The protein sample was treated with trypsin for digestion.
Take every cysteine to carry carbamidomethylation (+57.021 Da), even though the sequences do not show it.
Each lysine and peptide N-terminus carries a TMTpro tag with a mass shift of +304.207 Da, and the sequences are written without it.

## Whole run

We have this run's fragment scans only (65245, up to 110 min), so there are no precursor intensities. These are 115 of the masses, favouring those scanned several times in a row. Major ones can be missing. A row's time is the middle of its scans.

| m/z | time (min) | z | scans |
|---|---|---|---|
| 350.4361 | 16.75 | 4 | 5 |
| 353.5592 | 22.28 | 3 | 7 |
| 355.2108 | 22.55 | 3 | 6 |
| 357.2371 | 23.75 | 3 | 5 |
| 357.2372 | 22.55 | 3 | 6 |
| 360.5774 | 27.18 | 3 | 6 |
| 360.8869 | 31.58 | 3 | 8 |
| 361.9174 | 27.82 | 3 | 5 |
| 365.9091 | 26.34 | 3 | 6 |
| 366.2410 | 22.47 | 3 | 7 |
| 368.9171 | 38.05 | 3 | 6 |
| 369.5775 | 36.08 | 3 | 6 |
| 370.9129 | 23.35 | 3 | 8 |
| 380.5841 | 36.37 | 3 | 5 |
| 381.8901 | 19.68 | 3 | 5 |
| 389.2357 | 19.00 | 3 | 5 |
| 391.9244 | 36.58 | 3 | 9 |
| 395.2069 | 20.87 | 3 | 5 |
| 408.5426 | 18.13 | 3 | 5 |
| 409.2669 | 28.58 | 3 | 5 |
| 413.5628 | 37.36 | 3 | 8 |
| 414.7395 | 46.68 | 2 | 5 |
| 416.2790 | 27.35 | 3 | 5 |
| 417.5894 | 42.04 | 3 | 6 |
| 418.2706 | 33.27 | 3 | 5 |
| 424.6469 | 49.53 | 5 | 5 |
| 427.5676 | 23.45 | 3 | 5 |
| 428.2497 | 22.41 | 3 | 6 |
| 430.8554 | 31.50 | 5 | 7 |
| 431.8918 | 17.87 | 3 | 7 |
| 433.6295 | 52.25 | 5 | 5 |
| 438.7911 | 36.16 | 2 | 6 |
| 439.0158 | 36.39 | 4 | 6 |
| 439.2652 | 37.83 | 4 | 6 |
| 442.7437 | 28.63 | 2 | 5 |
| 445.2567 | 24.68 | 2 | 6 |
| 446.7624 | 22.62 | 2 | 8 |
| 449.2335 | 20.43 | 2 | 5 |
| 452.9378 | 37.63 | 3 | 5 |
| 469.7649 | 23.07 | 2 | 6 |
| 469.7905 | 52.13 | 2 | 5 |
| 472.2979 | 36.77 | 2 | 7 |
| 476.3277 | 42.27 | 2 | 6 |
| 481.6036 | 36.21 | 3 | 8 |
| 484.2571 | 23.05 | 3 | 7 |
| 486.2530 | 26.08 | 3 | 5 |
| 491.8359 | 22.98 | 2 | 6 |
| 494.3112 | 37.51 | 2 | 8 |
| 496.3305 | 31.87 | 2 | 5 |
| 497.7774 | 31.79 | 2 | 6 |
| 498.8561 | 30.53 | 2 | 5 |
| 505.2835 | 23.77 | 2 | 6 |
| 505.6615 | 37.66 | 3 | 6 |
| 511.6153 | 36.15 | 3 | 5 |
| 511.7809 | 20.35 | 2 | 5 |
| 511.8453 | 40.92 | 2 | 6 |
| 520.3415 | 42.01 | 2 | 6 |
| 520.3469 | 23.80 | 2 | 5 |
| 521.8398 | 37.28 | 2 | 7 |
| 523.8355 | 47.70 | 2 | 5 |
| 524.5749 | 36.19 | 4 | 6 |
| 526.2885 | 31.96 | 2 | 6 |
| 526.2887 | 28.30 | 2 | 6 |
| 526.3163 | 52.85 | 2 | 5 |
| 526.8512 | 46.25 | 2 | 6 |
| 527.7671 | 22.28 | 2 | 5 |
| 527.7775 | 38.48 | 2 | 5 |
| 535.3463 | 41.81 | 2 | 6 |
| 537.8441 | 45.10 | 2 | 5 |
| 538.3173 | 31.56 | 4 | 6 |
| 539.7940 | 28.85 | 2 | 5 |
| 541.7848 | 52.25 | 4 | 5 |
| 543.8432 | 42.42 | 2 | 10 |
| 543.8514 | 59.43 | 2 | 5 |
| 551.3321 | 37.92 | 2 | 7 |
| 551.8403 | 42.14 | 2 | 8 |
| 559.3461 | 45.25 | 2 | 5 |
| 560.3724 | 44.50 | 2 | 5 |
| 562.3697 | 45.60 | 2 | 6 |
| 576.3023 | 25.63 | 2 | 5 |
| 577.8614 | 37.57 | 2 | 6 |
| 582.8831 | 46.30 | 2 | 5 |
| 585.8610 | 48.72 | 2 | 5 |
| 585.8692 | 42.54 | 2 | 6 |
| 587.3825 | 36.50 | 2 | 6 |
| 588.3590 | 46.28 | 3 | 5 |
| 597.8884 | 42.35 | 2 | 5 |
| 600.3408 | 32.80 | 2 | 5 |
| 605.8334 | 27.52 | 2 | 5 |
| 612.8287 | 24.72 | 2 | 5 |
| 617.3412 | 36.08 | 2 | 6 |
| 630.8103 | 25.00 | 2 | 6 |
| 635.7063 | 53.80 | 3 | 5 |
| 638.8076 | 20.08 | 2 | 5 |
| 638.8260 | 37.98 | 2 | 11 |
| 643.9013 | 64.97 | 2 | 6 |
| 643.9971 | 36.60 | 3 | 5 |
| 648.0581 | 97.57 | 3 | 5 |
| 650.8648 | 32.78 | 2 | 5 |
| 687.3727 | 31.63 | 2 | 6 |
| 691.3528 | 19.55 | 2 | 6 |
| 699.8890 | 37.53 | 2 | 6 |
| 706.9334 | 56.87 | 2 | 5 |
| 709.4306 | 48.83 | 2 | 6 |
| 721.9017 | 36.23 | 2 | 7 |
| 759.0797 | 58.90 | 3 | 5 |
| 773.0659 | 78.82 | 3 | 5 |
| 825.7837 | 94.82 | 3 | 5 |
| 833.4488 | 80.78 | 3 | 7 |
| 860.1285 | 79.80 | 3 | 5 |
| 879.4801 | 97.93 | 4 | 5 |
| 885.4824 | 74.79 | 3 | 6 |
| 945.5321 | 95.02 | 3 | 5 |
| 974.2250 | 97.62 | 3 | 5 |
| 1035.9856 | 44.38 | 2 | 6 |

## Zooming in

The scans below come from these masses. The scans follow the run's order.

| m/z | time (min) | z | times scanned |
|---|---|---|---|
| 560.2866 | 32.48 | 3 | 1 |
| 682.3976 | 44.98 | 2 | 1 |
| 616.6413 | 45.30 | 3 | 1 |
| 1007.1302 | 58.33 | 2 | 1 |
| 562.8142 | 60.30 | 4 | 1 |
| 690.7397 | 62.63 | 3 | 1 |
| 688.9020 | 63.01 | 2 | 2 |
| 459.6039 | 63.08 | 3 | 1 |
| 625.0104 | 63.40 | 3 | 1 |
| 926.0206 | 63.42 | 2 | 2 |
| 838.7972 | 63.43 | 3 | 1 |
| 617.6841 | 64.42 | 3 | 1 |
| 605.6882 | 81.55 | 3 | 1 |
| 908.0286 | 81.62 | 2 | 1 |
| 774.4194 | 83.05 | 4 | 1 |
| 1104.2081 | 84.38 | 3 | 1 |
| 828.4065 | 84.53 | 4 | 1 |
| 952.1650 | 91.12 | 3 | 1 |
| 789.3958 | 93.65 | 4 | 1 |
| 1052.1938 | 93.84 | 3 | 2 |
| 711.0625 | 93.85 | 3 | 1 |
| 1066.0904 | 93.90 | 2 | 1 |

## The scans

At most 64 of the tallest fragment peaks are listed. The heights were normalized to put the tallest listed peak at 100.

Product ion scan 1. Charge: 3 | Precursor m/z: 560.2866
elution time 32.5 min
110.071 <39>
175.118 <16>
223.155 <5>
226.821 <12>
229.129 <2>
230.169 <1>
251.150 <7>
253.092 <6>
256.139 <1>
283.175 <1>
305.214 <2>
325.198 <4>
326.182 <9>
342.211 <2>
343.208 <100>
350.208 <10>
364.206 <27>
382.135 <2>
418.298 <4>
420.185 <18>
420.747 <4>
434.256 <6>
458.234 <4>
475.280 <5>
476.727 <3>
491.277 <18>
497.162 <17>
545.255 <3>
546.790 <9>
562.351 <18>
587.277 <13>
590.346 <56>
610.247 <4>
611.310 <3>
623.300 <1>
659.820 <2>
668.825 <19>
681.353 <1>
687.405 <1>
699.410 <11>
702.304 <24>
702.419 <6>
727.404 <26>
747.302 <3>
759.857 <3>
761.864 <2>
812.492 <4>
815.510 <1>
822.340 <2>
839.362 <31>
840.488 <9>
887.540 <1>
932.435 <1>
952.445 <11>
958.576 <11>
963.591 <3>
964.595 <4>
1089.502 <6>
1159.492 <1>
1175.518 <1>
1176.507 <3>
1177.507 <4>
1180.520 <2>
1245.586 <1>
Fragment matches:
* 110.07 = H immonium
* 175.12 = y1
* 223.16 = internal HL-28
* 229.13 = y2-17
* 251.15 = internal HL
* 253.09 = internal HD
* 305.21 = cleaved tag
* 325.20 = y3-18
* 326.18 = y3-17
* 343.21 = y3
* 364.21 = b4^2+
* 382.14 = internal HDE
* 420.19 = y7^2+
* 420.75 = b5^2+
* 434.26 = b1
* 458.23 = y4
* 476.73 = y8^2+
* 491.28 = b2
* 497.16 = internal HDED
* 545.26 = y9^2+
* 546.79 = b7^2+
* 562.35 = a3
* 587.28 = y5
* 590.35 = b3
* 611.31 = b8^2+
* 623.30 = y11^2+
* 659.82 = b9-18^2+
* 668.83 = b9^2+
* 699.41 = a4
* 702.30 = y6
* 727.40 = b4
* 812.49 = a5
* 822.34 = y7-17
* 839.36 = y7
* 840.49 = b5
* 952.45 = y8
* 1089.50 = y9
* 1245.59 = y11
Peptide candidates:
1. EGVHLHDEDPAR | confident, 99%

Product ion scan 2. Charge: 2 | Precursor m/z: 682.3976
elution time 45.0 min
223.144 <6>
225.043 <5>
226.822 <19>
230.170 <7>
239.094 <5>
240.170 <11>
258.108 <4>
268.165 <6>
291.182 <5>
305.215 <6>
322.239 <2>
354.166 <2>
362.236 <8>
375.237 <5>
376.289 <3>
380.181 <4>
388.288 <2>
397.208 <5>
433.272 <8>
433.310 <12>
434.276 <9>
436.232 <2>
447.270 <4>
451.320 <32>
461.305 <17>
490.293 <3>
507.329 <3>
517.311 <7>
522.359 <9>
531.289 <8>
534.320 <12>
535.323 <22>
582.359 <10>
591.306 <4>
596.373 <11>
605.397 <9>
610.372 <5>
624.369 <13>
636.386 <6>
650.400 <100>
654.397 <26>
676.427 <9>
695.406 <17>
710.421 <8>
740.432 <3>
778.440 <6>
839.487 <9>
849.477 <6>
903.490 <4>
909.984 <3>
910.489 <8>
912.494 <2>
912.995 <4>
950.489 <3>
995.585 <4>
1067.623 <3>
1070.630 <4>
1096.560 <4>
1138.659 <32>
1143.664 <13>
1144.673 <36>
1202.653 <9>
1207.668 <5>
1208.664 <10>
Fragment matches:
* 305.22 = cleaved tag
* 362.24 = b1
* 433.31 = a2
* 451.32 = y1
* 461.31 = b2
* 522.36 = y2
* 596.37 = a3
* 605.40 = y3-64
* 624.37 = b3
* 650.40 = p-64^2+
* 695.41 = b4
* 740.43 = y4
* 778.44 = b5-64
* 849.48 = b6-64
* 903.49 = y5
Peptide candidates:
1. GVYAM[Oxidation]AK | confident, 99%

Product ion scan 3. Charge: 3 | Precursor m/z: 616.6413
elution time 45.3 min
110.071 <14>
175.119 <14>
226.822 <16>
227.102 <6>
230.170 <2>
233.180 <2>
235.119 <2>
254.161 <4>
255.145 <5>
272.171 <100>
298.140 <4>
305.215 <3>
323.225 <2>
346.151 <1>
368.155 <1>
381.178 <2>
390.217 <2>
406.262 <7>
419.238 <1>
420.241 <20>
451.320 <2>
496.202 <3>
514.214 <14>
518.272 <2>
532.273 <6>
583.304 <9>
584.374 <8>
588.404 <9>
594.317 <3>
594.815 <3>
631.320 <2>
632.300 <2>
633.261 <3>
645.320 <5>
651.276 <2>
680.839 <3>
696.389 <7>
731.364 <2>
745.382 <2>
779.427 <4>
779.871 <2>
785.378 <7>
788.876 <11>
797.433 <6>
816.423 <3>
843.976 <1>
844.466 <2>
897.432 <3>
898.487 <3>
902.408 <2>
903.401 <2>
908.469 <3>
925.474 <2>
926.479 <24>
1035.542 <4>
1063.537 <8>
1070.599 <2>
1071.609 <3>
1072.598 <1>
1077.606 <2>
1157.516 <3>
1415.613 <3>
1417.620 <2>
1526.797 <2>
Fragment matches:
* 110.07 = H immonium
* 175.12 = y1
* 227.10 = internal PE
* 235.12 = internal HP
* 254.16 = y2-18
* 255.15 = y2-17
* 272.17 = y2
* 298.14 = internal PEA
* 305.22 = cleaved tag
* 368.16 = internal TEH
* 420.24 = b1
* 514.21 = internal PEATD
* 532.27 = b6^2+
* 583.30 = b2
* 645.32 = b8^2+
* 680.84 = b9^2+
* 696.39 = b3
* 731.36 = b10^2+
* 779.43 = b4-18
* 779.87 = b11-18^2+
* 785.38 = y7
* 788.88 = b11^2+
* 797.43 = b4
* 898.49 = a5
* 908.47 = b5-18
* 926.48 = b5
* 1035.54 = a6
* 1063.54 = b6
Peptide candidates:
1. N[Deamidated]YLTEHPEATDPR | confident, 99%

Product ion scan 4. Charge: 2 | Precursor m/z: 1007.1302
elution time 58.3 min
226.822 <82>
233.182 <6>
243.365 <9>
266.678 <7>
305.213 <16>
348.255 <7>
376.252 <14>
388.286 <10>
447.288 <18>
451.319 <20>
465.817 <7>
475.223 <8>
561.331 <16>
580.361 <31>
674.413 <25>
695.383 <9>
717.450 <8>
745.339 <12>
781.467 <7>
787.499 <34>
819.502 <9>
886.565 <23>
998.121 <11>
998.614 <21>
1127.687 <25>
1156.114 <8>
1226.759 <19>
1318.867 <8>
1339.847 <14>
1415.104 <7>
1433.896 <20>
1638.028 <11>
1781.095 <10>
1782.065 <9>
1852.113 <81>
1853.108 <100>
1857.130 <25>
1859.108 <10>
Fragment matches:
* 305.21 = cleaved tag
* 348.26 = a1
* 376.25 = b1
* 447.29 = b2
* 451.32 = y1
* 561.33 = b3
* 580.36 = y2
* 674.41 = b4
* 695.38 = y3
* 717.45 = b8^2+
* 787.50 = b5
* 819.50 = y9^2+
* 886.57 = b6
* 998.12 = p-18^2+
* 998.61 = p-17^2+
* 1127.69 = y4
* 1226.76 = y5
* 1318.87 = b7
* 1339.85 = y6
* 1433.90 = b8
Peptide candidates:
1. AANIIVKDEK | confident, 99%

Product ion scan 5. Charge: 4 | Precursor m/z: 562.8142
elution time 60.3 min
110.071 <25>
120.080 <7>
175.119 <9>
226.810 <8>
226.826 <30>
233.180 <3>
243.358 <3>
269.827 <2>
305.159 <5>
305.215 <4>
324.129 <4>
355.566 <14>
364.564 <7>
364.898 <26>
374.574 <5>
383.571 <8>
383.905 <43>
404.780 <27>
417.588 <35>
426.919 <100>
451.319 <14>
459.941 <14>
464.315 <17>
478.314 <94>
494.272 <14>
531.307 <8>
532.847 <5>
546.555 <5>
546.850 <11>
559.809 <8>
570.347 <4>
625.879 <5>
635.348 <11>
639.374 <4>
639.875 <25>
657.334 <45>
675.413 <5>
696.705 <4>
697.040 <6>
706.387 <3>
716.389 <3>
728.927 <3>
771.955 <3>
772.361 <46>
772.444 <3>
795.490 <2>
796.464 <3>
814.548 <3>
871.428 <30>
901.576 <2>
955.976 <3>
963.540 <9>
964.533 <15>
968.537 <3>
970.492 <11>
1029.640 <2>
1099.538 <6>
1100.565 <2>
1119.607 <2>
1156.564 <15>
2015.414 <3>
Fragment matches:
* 110.07 = H immonium
* 120.08 = F immonium
* 175.12 = y1
* 305.16 = y2-17
* 305.22 = cleaved tag
* 324.13 = internal HGE
* 364.90 = b4^3+
* 383.91 = b5^3+
* 404.78 = b2^2+
* 426.92 = b6^3+
* 459.94 = b7^3+
* 478.31 = b3^2+
* 494.27 = y4
* 531.31 = b9^3+
* 639.88 = b6^2+
* 657.33 = y5
* 772.36 = y6
* 796.46 = b9^2+
* 871.43 = y7
* 970.49 = y8
* 1099.54 = y9
* 1156.56 = y10
Peptide candidates:
1. KAFHGEVVDYATFR | confident, 99%
Further peaks fit a co-eluting peptide: MQAASGQLQQSHLLK (4+), giving y1 451.32, b3 635.35, b4 706.39, y4 814.55, y5 901.58, y6 1029.64

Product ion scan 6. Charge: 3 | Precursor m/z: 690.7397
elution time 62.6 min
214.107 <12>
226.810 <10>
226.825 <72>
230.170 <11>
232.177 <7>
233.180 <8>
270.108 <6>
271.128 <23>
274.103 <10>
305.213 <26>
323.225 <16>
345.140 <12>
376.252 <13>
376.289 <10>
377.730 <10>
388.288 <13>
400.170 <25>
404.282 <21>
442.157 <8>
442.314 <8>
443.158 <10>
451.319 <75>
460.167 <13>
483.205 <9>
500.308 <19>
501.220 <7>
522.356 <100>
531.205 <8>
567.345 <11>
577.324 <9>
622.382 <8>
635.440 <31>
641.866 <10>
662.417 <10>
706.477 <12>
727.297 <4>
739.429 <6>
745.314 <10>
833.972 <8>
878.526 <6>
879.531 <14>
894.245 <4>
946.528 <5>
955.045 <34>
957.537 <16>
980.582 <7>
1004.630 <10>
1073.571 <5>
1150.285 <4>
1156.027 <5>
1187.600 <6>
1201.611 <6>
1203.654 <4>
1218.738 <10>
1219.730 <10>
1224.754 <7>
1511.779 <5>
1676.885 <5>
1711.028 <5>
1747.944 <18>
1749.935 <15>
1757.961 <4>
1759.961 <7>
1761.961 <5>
Fragment matches:
* 305.21 = cleaved tag
* 376.29 = a1
* 404.28 = b1
* 442.31 = y2^2+
* 451.32 = y1
* 567.35 = b2
* 739.43 = b4
* 833.97 = y9^2+
* 957.54 = b6
* 1187.60 = b8
Peptide candidates:
1. VYATAFN[Deamidated]DKK | probable, 90%

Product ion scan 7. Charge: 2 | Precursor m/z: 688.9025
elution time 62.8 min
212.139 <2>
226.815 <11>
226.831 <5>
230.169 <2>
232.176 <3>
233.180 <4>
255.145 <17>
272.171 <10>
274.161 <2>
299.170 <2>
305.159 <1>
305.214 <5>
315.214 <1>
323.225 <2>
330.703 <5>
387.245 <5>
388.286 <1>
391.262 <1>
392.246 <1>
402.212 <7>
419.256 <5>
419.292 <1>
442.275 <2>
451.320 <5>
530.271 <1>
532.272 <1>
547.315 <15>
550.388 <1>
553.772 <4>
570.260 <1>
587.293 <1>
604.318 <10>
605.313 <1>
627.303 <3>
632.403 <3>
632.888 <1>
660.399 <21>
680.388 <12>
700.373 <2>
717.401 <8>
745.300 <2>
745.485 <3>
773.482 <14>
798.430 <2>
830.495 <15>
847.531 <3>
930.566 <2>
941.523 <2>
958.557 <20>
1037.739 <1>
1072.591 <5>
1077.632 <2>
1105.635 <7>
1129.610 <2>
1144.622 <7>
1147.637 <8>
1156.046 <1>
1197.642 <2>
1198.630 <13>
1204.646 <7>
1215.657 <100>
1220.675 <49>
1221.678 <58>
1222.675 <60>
Fragment matches:
* 255.15 = y2-17
* 272.17 = y2
* 299.17 = internal IGQ
* 305.21 = cleaved tag
* 391.26 = a1
* 402.21 = y3-17
* 419.26 = b1
* 530.27 = y4-17
* 547.32 = b2
* 587.29 = y5-17
* 604.32 = y5
* 632.40 = a3
* 660.40 = b3
* 680.39 = p-17^2+
* 700.37 = y6-17
* 717.40 = y6
* 745.49 = a4
* 773.48 = b4
* 830.50 = b5
* 930.57 = a6
* 958.56 = b6
* 1077.63 = a7
* 1105.64 = b7
Peptide candidates:
1. NQLIGQFPR | confident, 99%

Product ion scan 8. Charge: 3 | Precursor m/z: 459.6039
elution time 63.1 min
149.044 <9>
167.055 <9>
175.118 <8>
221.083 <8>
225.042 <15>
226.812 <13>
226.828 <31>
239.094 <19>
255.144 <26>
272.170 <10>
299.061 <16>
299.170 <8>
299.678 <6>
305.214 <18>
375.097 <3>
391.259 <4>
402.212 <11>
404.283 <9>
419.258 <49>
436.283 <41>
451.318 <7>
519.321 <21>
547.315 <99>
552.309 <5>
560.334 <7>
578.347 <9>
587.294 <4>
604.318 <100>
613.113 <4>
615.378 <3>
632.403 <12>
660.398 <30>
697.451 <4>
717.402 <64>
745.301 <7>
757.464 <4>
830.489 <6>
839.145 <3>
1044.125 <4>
The same neutral mass as scan 7, at another charge and at about the same time. The peaks in common include scan 7's b1, b2, b3, y2, y5 and y6.
Fragment matches:
* 175.12 = y1
* 255.14 = y2-17
* 272.17 = y2
* 299.17 = internal IGQ
* 305.21 = cleaved tag
* 391.26 = a1
* 402.21 = y3-17
* 419.26 = b1
* 519.32 = a2
* 547.32 = b2
* 587.29 = y5-17
* 604.32 = y5
* 632.40 = a3
* 660.40 = b3
* 717.40 = y6
* 830.49 = y7
Peptide candidates:
1. NQLIGQFPR | confident, 99%

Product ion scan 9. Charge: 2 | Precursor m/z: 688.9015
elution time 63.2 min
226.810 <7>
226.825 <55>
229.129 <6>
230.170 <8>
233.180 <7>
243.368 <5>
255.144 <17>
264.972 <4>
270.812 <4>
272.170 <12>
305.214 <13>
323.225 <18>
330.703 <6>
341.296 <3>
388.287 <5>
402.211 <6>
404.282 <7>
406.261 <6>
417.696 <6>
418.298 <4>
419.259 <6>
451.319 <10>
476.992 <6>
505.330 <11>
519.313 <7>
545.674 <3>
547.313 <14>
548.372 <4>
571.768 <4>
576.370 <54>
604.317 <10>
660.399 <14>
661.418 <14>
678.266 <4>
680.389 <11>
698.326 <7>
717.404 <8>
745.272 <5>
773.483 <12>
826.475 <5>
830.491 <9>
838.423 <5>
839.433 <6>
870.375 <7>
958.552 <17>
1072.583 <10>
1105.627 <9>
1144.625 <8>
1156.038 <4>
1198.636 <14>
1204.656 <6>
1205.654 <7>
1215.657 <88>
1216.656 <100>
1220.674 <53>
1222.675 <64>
The same neutral mass as scan 8, at another charge and at about the same time. The peaks in common include that scan's b1, b2, b3, y2, y5 and y6.
Fragment matches:
* 255.14 = y2-17
* 272.17 = y2
* 305.21 = cleaved tag
* 402.21 = y3-17
* 419.26 = b1
* 519.31 = a2
* 547.31 = b2
* 604.32 = y5
* 660.40 = b3
* 680.39 = p-17^2+
* 717.40 = y6
* 773.48 = b4
* 830.49 = b5
* 958.55 = b6
* 1105.63 = b7
Peptide candidates:
1. NQLIGQFPR | confident, 99%

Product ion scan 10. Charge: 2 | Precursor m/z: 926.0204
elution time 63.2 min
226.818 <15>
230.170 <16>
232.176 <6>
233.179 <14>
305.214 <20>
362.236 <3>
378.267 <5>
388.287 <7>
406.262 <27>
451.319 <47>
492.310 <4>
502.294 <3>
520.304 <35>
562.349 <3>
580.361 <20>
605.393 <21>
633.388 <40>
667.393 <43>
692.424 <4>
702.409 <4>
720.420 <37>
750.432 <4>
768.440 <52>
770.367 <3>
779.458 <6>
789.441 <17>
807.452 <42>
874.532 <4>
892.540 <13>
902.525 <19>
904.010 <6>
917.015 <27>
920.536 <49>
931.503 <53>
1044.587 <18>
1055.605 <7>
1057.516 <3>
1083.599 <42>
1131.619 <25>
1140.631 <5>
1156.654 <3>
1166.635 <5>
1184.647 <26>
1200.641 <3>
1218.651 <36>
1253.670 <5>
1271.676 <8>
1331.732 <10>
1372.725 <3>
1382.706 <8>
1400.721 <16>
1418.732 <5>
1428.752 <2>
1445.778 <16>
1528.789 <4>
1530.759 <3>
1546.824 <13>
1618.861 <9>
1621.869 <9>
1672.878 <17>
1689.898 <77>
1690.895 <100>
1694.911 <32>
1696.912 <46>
Fragment matches:
* 305.21 = cleaved tag
* 378.27 = a1
* 406.26 = b1
* 451.32 = y1
* 492.31 = a2
* 502.29 = b2-18
* 520.30 = b2
* 562.35 = y2-18
* 580.36 = y2
* 605.39 = a3
* 633.39 = b3
* 667.39 = y3
* 692.42 = a4
* 702.41 = b4-18
* 720.42 = b4
* 750.43 = y4-18
* 768.44 = y4
* 779.46 = a5
* 789.44 = b5-18
* 807.45 = b5
* 892.54 = a6
* 902.53 = b6-18
* 917.02 = p-18^2+
* 920.54 = b6
* 931.50 = y5
* 1044.59 = y6
* 1055.61 = a7
* 1083.60 = b7
* 1131.62 = y7
* 1156.65 = a8
* 1166.64 = b8-18
* 1184.65 = b8
* 1200.64 = y8-18
* 1218.65 = y8
* 1253.67 = b9-18
* 1271.68 = b9
* 1331.73 = y9
* 1372.73 = a10
* 1382.71 = b10-18
* 1400.72 = b10
* 1428.75 = y10-17
* 1445.78 = y10
Peptide candidates:
1. TNLSSLYTSEK | confident, 99%

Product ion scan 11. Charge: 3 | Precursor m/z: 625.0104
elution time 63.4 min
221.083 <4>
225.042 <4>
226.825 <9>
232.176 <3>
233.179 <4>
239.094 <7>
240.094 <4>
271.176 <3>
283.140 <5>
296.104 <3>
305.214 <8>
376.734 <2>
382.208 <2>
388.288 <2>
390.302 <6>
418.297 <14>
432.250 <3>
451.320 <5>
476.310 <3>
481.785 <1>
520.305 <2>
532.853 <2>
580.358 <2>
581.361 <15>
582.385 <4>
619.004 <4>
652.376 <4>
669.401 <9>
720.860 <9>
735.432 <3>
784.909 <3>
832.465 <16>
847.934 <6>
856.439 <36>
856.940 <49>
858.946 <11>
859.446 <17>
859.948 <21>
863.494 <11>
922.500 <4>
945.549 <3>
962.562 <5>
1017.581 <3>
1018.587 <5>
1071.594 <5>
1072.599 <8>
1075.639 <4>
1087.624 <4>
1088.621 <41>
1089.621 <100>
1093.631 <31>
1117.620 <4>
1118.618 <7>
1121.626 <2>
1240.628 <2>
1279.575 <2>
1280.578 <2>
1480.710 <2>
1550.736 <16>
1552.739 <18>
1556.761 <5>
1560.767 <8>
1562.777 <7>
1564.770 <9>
Fragment matches:
* 305.21 = cleaved tag
* 619.00 = p-18^3+
Peptide candidates:
1. GHFKSRM[Oxidation]ETR | unlikely, 25%

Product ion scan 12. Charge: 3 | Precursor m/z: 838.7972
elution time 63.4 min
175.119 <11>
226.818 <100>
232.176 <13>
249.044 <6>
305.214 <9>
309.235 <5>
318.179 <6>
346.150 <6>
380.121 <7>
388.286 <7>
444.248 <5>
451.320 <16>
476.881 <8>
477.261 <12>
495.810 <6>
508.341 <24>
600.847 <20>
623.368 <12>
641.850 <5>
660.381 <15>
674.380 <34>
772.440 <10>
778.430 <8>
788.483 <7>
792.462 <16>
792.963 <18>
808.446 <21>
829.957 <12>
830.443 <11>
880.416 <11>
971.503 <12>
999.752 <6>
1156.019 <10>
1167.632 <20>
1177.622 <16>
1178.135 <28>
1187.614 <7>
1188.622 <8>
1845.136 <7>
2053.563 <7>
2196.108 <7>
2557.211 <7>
Fragment matches:
* 305.21 = cleaved tag
* 451.32 = y1
* 477.26 = b2
* 508.34 = y2
* 600.85 = b5^2+
* 623.37 = y3
* 674.38 = b6^2+
* 772.44 = b8^2+
* 808.45 = y5
* 971.50 = y6
* 1167.63 = y8
Peptide candidates:
1. GDQKYFPVYANDGK | confident, 99%

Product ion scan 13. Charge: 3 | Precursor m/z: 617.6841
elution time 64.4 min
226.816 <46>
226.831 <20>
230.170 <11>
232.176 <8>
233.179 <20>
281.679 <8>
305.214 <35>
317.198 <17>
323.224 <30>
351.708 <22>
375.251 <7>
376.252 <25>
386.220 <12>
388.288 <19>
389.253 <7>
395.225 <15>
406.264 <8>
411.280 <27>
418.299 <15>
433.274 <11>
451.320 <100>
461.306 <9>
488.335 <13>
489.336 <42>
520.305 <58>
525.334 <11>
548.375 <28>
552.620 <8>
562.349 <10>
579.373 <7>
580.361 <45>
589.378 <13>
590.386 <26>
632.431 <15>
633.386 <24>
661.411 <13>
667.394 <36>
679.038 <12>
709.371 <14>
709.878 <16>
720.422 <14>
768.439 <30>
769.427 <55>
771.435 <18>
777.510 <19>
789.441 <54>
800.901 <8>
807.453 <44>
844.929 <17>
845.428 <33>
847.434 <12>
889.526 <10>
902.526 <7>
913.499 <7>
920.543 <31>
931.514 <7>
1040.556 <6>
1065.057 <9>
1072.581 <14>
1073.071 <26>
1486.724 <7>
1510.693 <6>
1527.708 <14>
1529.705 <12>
The same neutral mass as scan 10, at another charge. Shared peaks include that scan's b4, b5, b6, y1, y2, y3, y4 and y5.
Fragment matches:
* 281.68 = y2-18^2+
* 305.21 = cleaved tag
* 406.26 = b1
* 451.32 = y1
* 520.31 = b2
* 562.35 = y2-18
* 580.36 = y2
* 633.39 = b3
* 667.39 = y3
* 720.42 = b4
* 768.44 = y4
* 789.44 = b5-18
* 807.45 = b5
* 902.53 = b6-18
* 913.50 = y5-18
* 920.54 = b6
* 931.51 = y5
Peptide candidates:
1. TNLSSLYTSEK | confident, 99%

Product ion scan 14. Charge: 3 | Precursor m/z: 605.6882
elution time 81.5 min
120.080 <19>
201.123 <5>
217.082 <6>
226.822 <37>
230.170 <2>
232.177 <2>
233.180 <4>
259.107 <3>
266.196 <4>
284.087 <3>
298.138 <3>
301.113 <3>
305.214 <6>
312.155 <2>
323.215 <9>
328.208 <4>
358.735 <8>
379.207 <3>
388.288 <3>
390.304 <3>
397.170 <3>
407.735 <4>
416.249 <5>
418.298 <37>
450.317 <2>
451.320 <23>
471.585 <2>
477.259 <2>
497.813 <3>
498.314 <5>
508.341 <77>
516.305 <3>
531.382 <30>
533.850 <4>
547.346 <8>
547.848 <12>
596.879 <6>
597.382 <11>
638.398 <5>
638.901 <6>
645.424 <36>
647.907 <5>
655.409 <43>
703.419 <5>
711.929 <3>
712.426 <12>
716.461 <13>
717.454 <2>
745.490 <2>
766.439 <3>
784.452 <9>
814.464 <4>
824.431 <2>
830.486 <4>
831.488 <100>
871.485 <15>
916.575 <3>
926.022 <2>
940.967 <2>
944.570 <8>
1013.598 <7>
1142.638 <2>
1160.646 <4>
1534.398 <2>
Fragment matches:
* 120.08 = F immonium
* 201.12 = internal IS
* 217.08 = internal SE
* 301.11 = internal NAD
* 305.21 = cleaved tag
* 328.21 = y3^2+
* 390.30 = a1
* 418.30 = b1
* 451.32 = y1
* 508.34 = y2
* 531.38 = b2
* 645.42 = b3
* 655.41 = y3
* 716.46 = b4
* 766.44 = y4-18
* 784.45 = y4
* 814.46 = b5-17
* 831.49 = b5
* 871.49 = y5
* 916.58 = a6
* 944.57 = b6
* 1013.60 = b7-18
* 1142.64 = b8-18
* 1160.65 = b8
Peptide candidates:
1. LLNADISEFGK | confident, 99%

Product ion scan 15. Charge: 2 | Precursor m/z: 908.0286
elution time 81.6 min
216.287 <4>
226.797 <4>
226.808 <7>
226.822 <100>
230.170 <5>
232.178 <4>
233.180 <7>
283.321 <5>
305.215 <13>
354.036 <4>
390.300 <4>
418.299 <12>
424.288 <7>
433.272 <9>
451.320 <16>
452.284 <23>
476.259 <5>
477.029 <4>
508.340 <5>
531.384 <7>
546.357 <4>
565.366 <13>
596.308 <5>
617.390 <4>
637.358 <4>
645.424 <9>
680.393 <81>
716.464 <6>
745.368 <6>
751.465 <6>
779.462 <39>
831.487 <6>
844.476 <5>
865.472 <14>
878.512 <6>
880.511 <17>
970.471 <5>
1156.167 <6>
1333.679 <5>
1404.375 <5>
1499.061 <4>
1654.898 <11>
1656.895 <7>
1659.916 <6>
Same neutral mass as scan 14, in a different charge state and at about the same time. Shared peaks include scan 14's b1, b2, b3, b4, b5, y1 and y2.
Fragment matches:
* 305.22 = cleaved tag
* 390.30 = a1
* 418.30 = b1
* 451.32 = y1
* 508.34 = y2
* 531.38 = b2
* 645.42 = b3
* 716.46 = b4
* 831.49 = b5
Peptide candidates:
1. LLNADISEFGK | probable, 90%

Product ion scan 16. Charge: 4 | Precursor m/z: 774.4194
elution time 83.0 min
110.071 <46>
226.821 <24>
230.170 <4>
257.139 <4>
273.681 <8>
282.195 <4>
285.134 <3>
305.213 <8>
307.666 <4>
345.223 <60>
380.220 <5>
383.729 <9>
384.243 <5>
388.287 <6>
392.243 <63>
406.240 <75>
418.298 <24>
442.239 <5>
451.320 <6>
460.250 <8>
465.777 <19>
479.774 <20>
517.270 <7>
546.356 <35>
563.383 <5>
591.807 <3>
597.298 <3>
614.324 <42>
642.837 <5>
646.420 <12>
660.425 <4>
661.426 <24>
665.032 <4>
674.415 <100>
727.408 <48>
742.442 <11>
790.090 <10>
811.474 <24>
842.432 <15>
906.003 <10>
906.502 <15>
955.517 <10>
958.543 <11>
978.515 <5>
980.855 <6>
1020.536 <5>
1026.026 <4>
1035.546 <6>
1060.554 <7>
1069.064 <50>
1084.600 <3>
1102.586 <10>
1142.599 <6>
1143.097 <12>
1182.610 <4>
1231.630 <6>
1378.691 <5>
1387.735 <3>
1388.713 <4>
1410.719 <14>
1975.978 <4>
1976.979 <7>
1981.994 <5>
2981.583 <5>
Fragment matches:
* 110.07 = H immonium
* 257.14 = internal HF-28
* 285.13 = internal HF
* 305.21 = cleaved tag
* 307.67 = y6^2+
* 345.22 = y3
* 406.24 = b4^2+
* 418.30 = b1
* 442.24 = y4-18
* 460.25 = y4
* 479.77 = b5^2+
* 517.27 = y5
* 546.36 = b2
* 597.30 = y6-17
* 614.32 = y6
* 642.84 = b8^2+
* 646.42 = a3
* 665.03 = b11^3+
* 674.42 = b3
* 727.41 = y7
* 790.09 = b14^3+
* 811.47 = b4
* 842.43 = y8
* 906.00 = y13^2+
* 906.50 = internal PNDKF
* 955.52 = y9
* 958.54 = b5
* 1020.54 = y15^2+
* 1035.55 = internal PNDKFE
* 1060.55 = y16-17^2+
* 1069.06 = y16^2+
* 1102.59 = y10
* 1142.60 = y17^2+
* 1143.10 = y17^2+ isotope
* 1231.63 = y11
* 1378.69 = y12
Peptide candidates:
1. IQQHFPNDKFEFLDLPGN[Deamidated]GIR | confident, 99%

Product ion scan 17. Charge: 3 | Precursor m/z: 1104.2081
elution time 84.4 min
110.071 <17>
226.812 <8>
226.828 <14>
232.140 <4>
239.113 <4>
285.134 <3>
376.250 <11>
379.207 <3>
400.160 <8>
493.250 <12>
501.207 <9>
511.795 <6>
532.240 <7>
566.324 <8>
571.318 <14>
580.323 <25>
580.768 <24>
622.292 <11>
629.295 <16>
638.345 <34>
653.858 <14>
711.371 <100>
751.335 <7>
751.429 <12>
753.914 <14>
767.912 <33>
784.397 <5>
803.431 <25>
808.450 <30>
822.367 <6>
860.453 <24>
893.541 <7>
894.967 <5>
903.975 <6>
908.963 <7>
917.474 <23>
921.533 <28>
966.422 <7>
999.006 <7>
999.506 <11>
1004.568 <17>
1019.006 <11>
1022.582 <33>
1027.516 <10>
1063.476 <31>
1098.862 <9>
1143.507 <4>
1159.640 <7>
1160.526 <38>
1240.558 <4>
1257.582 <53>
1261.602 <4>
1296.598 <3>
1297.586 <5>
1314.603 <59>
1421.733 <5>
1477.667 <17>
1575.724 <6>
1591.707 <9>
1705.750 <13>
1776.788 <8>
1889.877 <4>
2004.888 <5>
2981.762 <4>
Fragment matches:
* 110.07 = H immonium
* 232.14 = y2
* 239.11 = internal TH
* 285.13 = internal HF
* 376.25 = b1
* 379.21 = y3
* 400.16 = internal HFD
* 493.25 = y4
* 501.21 = internal THFD
* 532.24 = y10^2+
* 571.32 = b8-18^2+
* 580.32 = b8^2+
* 580.77 = y11^2+
* 622.29 = y5
* 629.30 = y12^2+
* 638.35 = b3
* 653.86 = b9^2+
* 711.37 = b10^2+
* 751.34 = y6
* 751.43 = b4
* 767.91 = b11^2+
* 803.43 = b12^2+
* 808.45 = b5
* 822.37 = y7
* 860.45 = b13^2+
* 893.54 = a6
* 908.96 = b14-17^2+
* 917.47 = b14^2+
* 921.53 = b6
* 966.42 = y9
* 999.01 = b15^2+
* 999.51 = b15^2+ isotope
* 1004.57 = b7-18
* 1019.01 = b16-17^2+
* 1022.58 = b7
* 1027.52 = b16^2+
* 1063.48 = y10
* 1143.51 = y11-17
* 1159.64 = b8
* 1160.53 = y11
* 1240.56 = y12-17
* 1257.58 = y12
* 1296.60 = y13-18
* 1297.59 = y13-17
* 1314.60 = y13
* 1421.73 = b10
* 1477.67 = y14
* 1591.71 = y15
* 1705.75 = y16
* 1776.79 = y17
* 1889.88 = y18
* 2004.89 = y19
Peptide candidates:
1. AFDLGITHFDLANNYGPPPGSAEENFGR | confident, 99%

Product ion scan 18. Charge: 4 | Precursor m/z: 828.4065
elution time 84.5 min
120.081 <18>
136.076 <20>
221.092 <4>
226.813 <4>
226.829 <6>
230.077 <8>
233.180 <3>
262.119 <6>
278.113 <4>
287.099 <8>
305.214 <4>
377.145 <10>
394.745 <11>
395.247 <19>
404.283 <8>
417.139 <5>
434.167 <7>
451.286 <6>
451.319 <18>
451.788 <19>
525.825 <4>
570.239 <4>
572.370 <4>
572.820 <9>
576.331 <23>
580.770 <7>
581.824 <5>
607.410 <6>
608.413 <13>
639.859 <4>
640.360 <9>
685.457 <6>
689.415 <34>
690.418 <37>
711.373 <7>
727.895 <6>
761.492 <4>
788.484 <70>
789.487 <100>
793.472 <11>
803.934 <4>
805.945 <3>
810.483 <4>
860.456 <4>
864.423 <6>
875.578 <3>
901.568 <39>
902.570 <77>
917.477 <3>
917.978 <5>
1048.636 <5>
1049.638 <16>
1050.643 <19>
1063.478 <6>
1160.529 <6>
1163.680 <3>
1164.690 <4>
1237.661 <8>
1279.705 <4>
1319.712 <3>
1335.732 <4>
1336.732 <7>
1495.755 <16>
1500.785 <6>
Same neutral mass as scan 17, in a different charge state and at about the same time. Shared peaks include that scan's b10^2+, b13^2+, b14^2+, y10, y11 and y11^2+.
Fragment matches:
* 120.08 = F immonium
* 136.08 = Y immonium
* 305.21 = cleaved tag
* 580.77 = y11^2+
* 711.37 = b10^2+
* 860.46 = b13^2+
* 917.48 = b14^2+
* 917.98 = b14^2+ isotope
* 1063.48 = y10
* 1160.53 = y11
Peptide candidates:
1. AFDLGITHFDLANNYGPPPGSAEENFGR | possible, 60%

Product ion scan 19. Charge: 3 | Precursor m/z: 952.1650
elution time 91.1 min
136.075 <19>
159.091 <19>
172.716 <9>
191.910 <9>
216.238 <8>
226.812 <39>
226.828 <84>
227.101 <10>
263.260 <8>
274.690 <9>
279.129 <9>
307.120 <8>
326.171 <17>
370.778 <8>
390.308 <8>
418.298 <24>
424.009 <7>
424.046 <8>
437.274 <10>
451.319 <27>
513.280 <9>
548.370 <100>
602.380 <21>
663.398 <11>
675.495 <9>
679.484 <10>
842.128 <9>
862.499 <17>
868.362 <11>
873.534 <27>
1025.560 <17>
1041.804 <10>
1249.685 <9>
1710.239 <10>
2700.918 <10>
Fragment matches:
* 136.08 = Y immonium
* 159.09 = W immonium
* 274.69 = y2^2+
* 326.17 = internal PLD
* 418.30 = b1
* 437.27 = y5^2+
* 451.32 = y1
* 548.37 = y2
* 602.38 = b3
* 663.40 = y3
* 862.50 = b5
* 873.53 = y5
* 1025.56 = b6
Peptide candidates:
1. LPSPYYTLDDYWYPLDPK | probable, 90%

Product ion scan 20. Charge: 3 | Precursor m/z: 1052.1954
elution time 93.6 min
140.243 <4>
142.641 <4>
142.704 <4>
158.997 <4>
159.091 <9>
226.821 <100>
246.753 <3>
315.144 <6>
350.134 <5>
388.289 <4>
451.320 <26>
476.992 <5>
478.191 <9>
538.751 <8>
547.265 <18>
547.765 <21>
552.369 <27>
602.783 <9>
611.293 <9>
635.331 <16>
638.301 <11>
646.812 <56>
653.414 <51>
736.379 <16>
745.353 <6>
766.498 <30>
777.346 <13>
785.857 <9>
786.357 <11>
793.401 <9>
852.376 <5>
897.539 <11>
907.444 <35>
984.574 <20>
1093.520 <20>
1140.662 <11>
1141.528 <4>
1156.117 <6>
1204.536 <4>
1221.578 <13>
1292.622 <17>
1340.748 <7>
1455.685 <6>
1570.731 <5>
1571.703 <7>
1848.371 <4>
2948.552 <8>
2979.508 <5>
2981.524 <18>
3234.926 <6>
Fragment matches:
* 159.09 = W immonium
* 315.14 = internal WQ
* 350.13 = internal AYD
* 451.32 = y1
* 478.19 = internal QAYD
* 552.37 = y2
* 635.33 = b3
* 653.41 = y3
* 736.38 = b4
* 766.50 = y4
* 793.40 = b5
* 897.54 = y5
* 907.44 = b6
* 984.57 = y6
* 1093.52 = b7
* 1140.66 = y8
* 1221.58 = b8
* 1292.62 = b9
* 1340.75 = y10
* 1455.69 = b10
Peptide candidates:
1. NSQ[Deamidated]TGNWQAYDMIAEGVSMITTK | possible, 50%
2. N[Deamidated]SQTGNWQAYDMIAEGVSMITTK | possible, 50%
The fragments leave the site open.

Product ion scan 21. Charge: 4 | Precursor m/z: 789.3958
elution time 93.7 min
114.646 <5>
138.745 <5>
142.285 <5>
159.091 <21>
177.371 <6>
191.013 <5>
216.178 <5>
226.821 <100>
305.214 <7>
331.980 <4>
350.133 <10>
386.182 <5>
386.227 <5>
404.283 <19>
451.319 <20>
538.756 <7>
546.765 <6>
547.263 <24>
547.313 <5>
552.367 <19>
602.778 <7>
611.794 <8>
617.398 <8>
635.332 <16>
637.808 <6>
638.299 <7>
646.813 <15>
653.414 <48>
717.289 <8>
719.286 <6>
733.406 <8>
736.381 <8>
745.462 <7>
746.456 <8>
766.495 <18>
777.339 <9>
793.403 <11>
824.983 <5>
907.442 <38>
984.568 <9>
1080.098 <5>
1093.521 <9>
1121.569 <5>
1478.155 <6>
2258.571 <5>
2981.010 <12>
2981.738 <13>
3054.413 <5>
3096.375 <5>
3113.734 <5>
Fragment matches:
* 159.09 = W immonium
* 305.21 = cleaved tag
* 350.13 = internal AYD
* 386.18 = internal WQA
* 451.32 = y1
* 552.37 = y2
* 635.33 = b3
* 653.41 = y3
* 736.38 = b4
* 766.50 = y4
* 793.40 = b5
* 907.44 = b6
* 984.57 = y6
* 1093.52 = b7
Peptide candidates:
1. N[Deamidated]SQTGNWQAYDMIAEGVSMITTK | possible, 55%
2. NSQ[Deamidated]TGNWQAYDMIAEGVSMITTK | unlikely, 30%
The fragments leave the site open.

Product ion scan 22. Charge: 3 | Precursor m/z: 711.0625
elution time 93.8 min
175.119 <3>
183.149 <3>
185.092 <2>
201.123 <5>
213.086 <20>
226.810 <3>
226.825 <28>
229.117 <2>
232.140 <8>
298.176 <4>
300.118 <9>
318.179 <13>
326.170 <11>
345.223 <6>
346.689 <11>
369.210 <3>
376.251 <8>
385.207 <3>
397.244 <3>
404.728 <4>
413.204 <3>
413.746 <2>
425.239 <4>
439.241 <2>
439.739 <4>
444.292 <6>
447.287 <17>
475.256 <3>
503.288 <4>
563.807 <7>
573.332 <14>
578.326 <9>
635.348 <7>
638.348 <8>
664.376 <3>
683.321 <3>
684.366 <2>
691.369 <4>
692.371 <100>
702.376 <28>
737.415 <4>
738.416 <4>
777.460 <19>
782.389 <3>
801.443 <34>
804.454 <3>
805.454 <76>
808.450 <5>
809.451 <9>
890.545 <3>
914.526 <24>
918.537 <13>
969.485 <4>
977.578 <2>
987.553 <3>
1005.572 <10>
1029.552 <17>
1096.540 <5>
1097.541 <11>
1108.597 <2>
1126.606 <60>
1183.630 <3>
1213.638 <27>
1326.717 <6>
Fragment matches:
* 175.12 = y1
* 185.09 = internal SP
* 201.12 = internal LS
* 213.09 = internal PD
* 229.12 = internal DI
* 232.14 = y2
* 298.18 = internal LSP
* 300.12 = internal SPD
* 326.17 = internal PDI
* 345.22 = y3
* 376.25 = b1
* 413.20 = internal LSPD
* 425.24 = internal PDIV
* 444.29 = y4
* 447.29 = b2
* 563.81 = y10^2+
* 573.33 = y5
* 578.33 = b3
* 635.35 = b4
* 664.38 = a5
* 683.32 = internal PDIVEE
* 684.37 = y6-18
* 692.37 = b5
* 702.38 = y6
* 777.46 = a6
* 801.44 = y7
* 805.45 = b6
* 890.55 = a7
* 914.53 = y8
* 918.54 = b7
* 977.58 = a8
* 987.55 = b8-18
* 1005.57 = b8
* 1029.55 = y9
* 1108.60 = y10-18
* 1126.61 = y10
* 1213.64 = y11
* 1326.72 = y12
Peptide candidates:
1. AAMGGLLSPDIVEEVLGR | confident, 99%

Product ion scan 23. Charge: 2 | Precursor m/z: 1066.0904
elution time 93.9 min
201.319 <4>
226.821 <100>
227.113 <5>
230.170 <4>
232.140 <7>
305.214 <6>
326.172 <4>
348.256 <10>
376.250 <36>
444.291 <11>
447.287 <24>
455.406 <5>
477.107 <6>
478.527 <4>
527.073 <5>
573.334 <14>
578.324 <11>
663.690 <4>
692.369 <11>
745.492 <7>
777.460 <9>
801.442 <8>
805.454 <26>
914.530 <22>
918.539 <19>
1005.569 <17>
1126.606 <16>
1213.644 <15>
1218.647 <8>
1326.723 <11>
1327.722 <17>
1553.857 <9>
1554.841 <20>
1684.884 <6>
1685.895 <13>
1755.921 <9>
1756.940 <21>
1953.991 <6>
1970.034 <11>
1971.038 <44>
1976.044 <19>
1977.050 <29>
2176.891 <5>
The same neutral mass as scan 22, at another charge and at about the same time. The peaks in common include that scan's y2, y4, y5, y7, y8, y10, y11 and y12.
Fragment matches:
* 232.14 = y2
* 305.21 = cleaved tag
* 326.17 = internal PDI
* 348.26 = a1
* 376.25 = b1
* 444.29 = y4
* 447.29 = b2
* 573.33 = y5
* 578.32 = b3
* 692.37 = b5
* 777.46 = a6
* 801.44 = y7
* 805.45 = b6
* 914.53 = y8
* 918.54 = b7
* 1005.57 = b8
* 1126.61 = y10
* 1213.64 = y11
* 1326.72 = y12
* 1327.72 = y12 isotope
* 1553.86 = y15
* 1684.88 = y16
* 1685.90 = y16 isotope
* 1755.92 = y17
Peptide candidates:
1. AAMGGLLSPDIVEEVLGR | confident, 99%

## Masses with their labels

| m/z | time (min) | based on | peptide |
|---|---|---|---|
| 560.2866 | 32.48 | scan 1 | EGVHLHDEDPAR |
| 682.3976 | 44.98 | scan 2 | GVYAM[Oxidation]AK |
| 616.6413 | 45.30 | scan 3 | N[Deamidated]YLTEHPEATDPR |
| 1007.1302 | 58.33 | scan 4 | AANIIVKDEK |
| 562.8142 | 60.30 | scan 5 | KAFHGEVVDYATFR |
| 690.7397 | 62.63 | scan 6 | VYATAFN[Deamidated]DKK |
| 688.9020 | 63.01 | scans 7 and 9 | NQLIGQFPR |
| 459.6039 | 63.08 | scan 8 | NQLIGQFPR |
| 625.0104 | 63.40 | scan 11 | GHFKSRM[Oxidation]ETR (only a guess) |
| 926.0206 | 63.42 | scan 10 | TNLSSLYTSEK |
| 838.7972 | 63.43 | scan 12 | GDQKYFPVYANDGK |
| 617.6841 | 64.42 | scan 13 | TNLSSLYTSEK |
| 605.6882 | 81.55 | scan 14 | LLNADISEFGK |
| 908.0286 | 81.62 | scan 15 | LLNADISEFGK |
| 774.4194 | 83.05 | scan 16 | IQQHFPNDKFEFLDLPGN[Deamidated]GIR |
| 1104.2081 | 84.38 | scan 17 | AFDLGITHFDLANNYGPPPGSAEENFGR |
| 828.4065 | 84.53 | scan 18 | AFDLGITHFDLANNYGPPPGSAEENFGR (uncertain) |
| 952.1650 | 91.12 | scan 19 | LPSPYYTLDDYWYPLDPK |
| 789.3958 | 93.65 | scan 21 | N[Deamidated]SQTGNWQAYDMIAEGVSMITTK (site uncertain) |
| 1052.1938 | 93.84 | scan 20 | NSQ[Deamidated]TGNWQAYDMIAEGVSMITTK (site uncertain) |
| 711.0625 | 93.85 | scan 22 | AAMGGLLSPDIVEEVLGR |
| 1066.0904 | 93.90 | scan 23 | AAMGGLLSPDIVEEVLGR |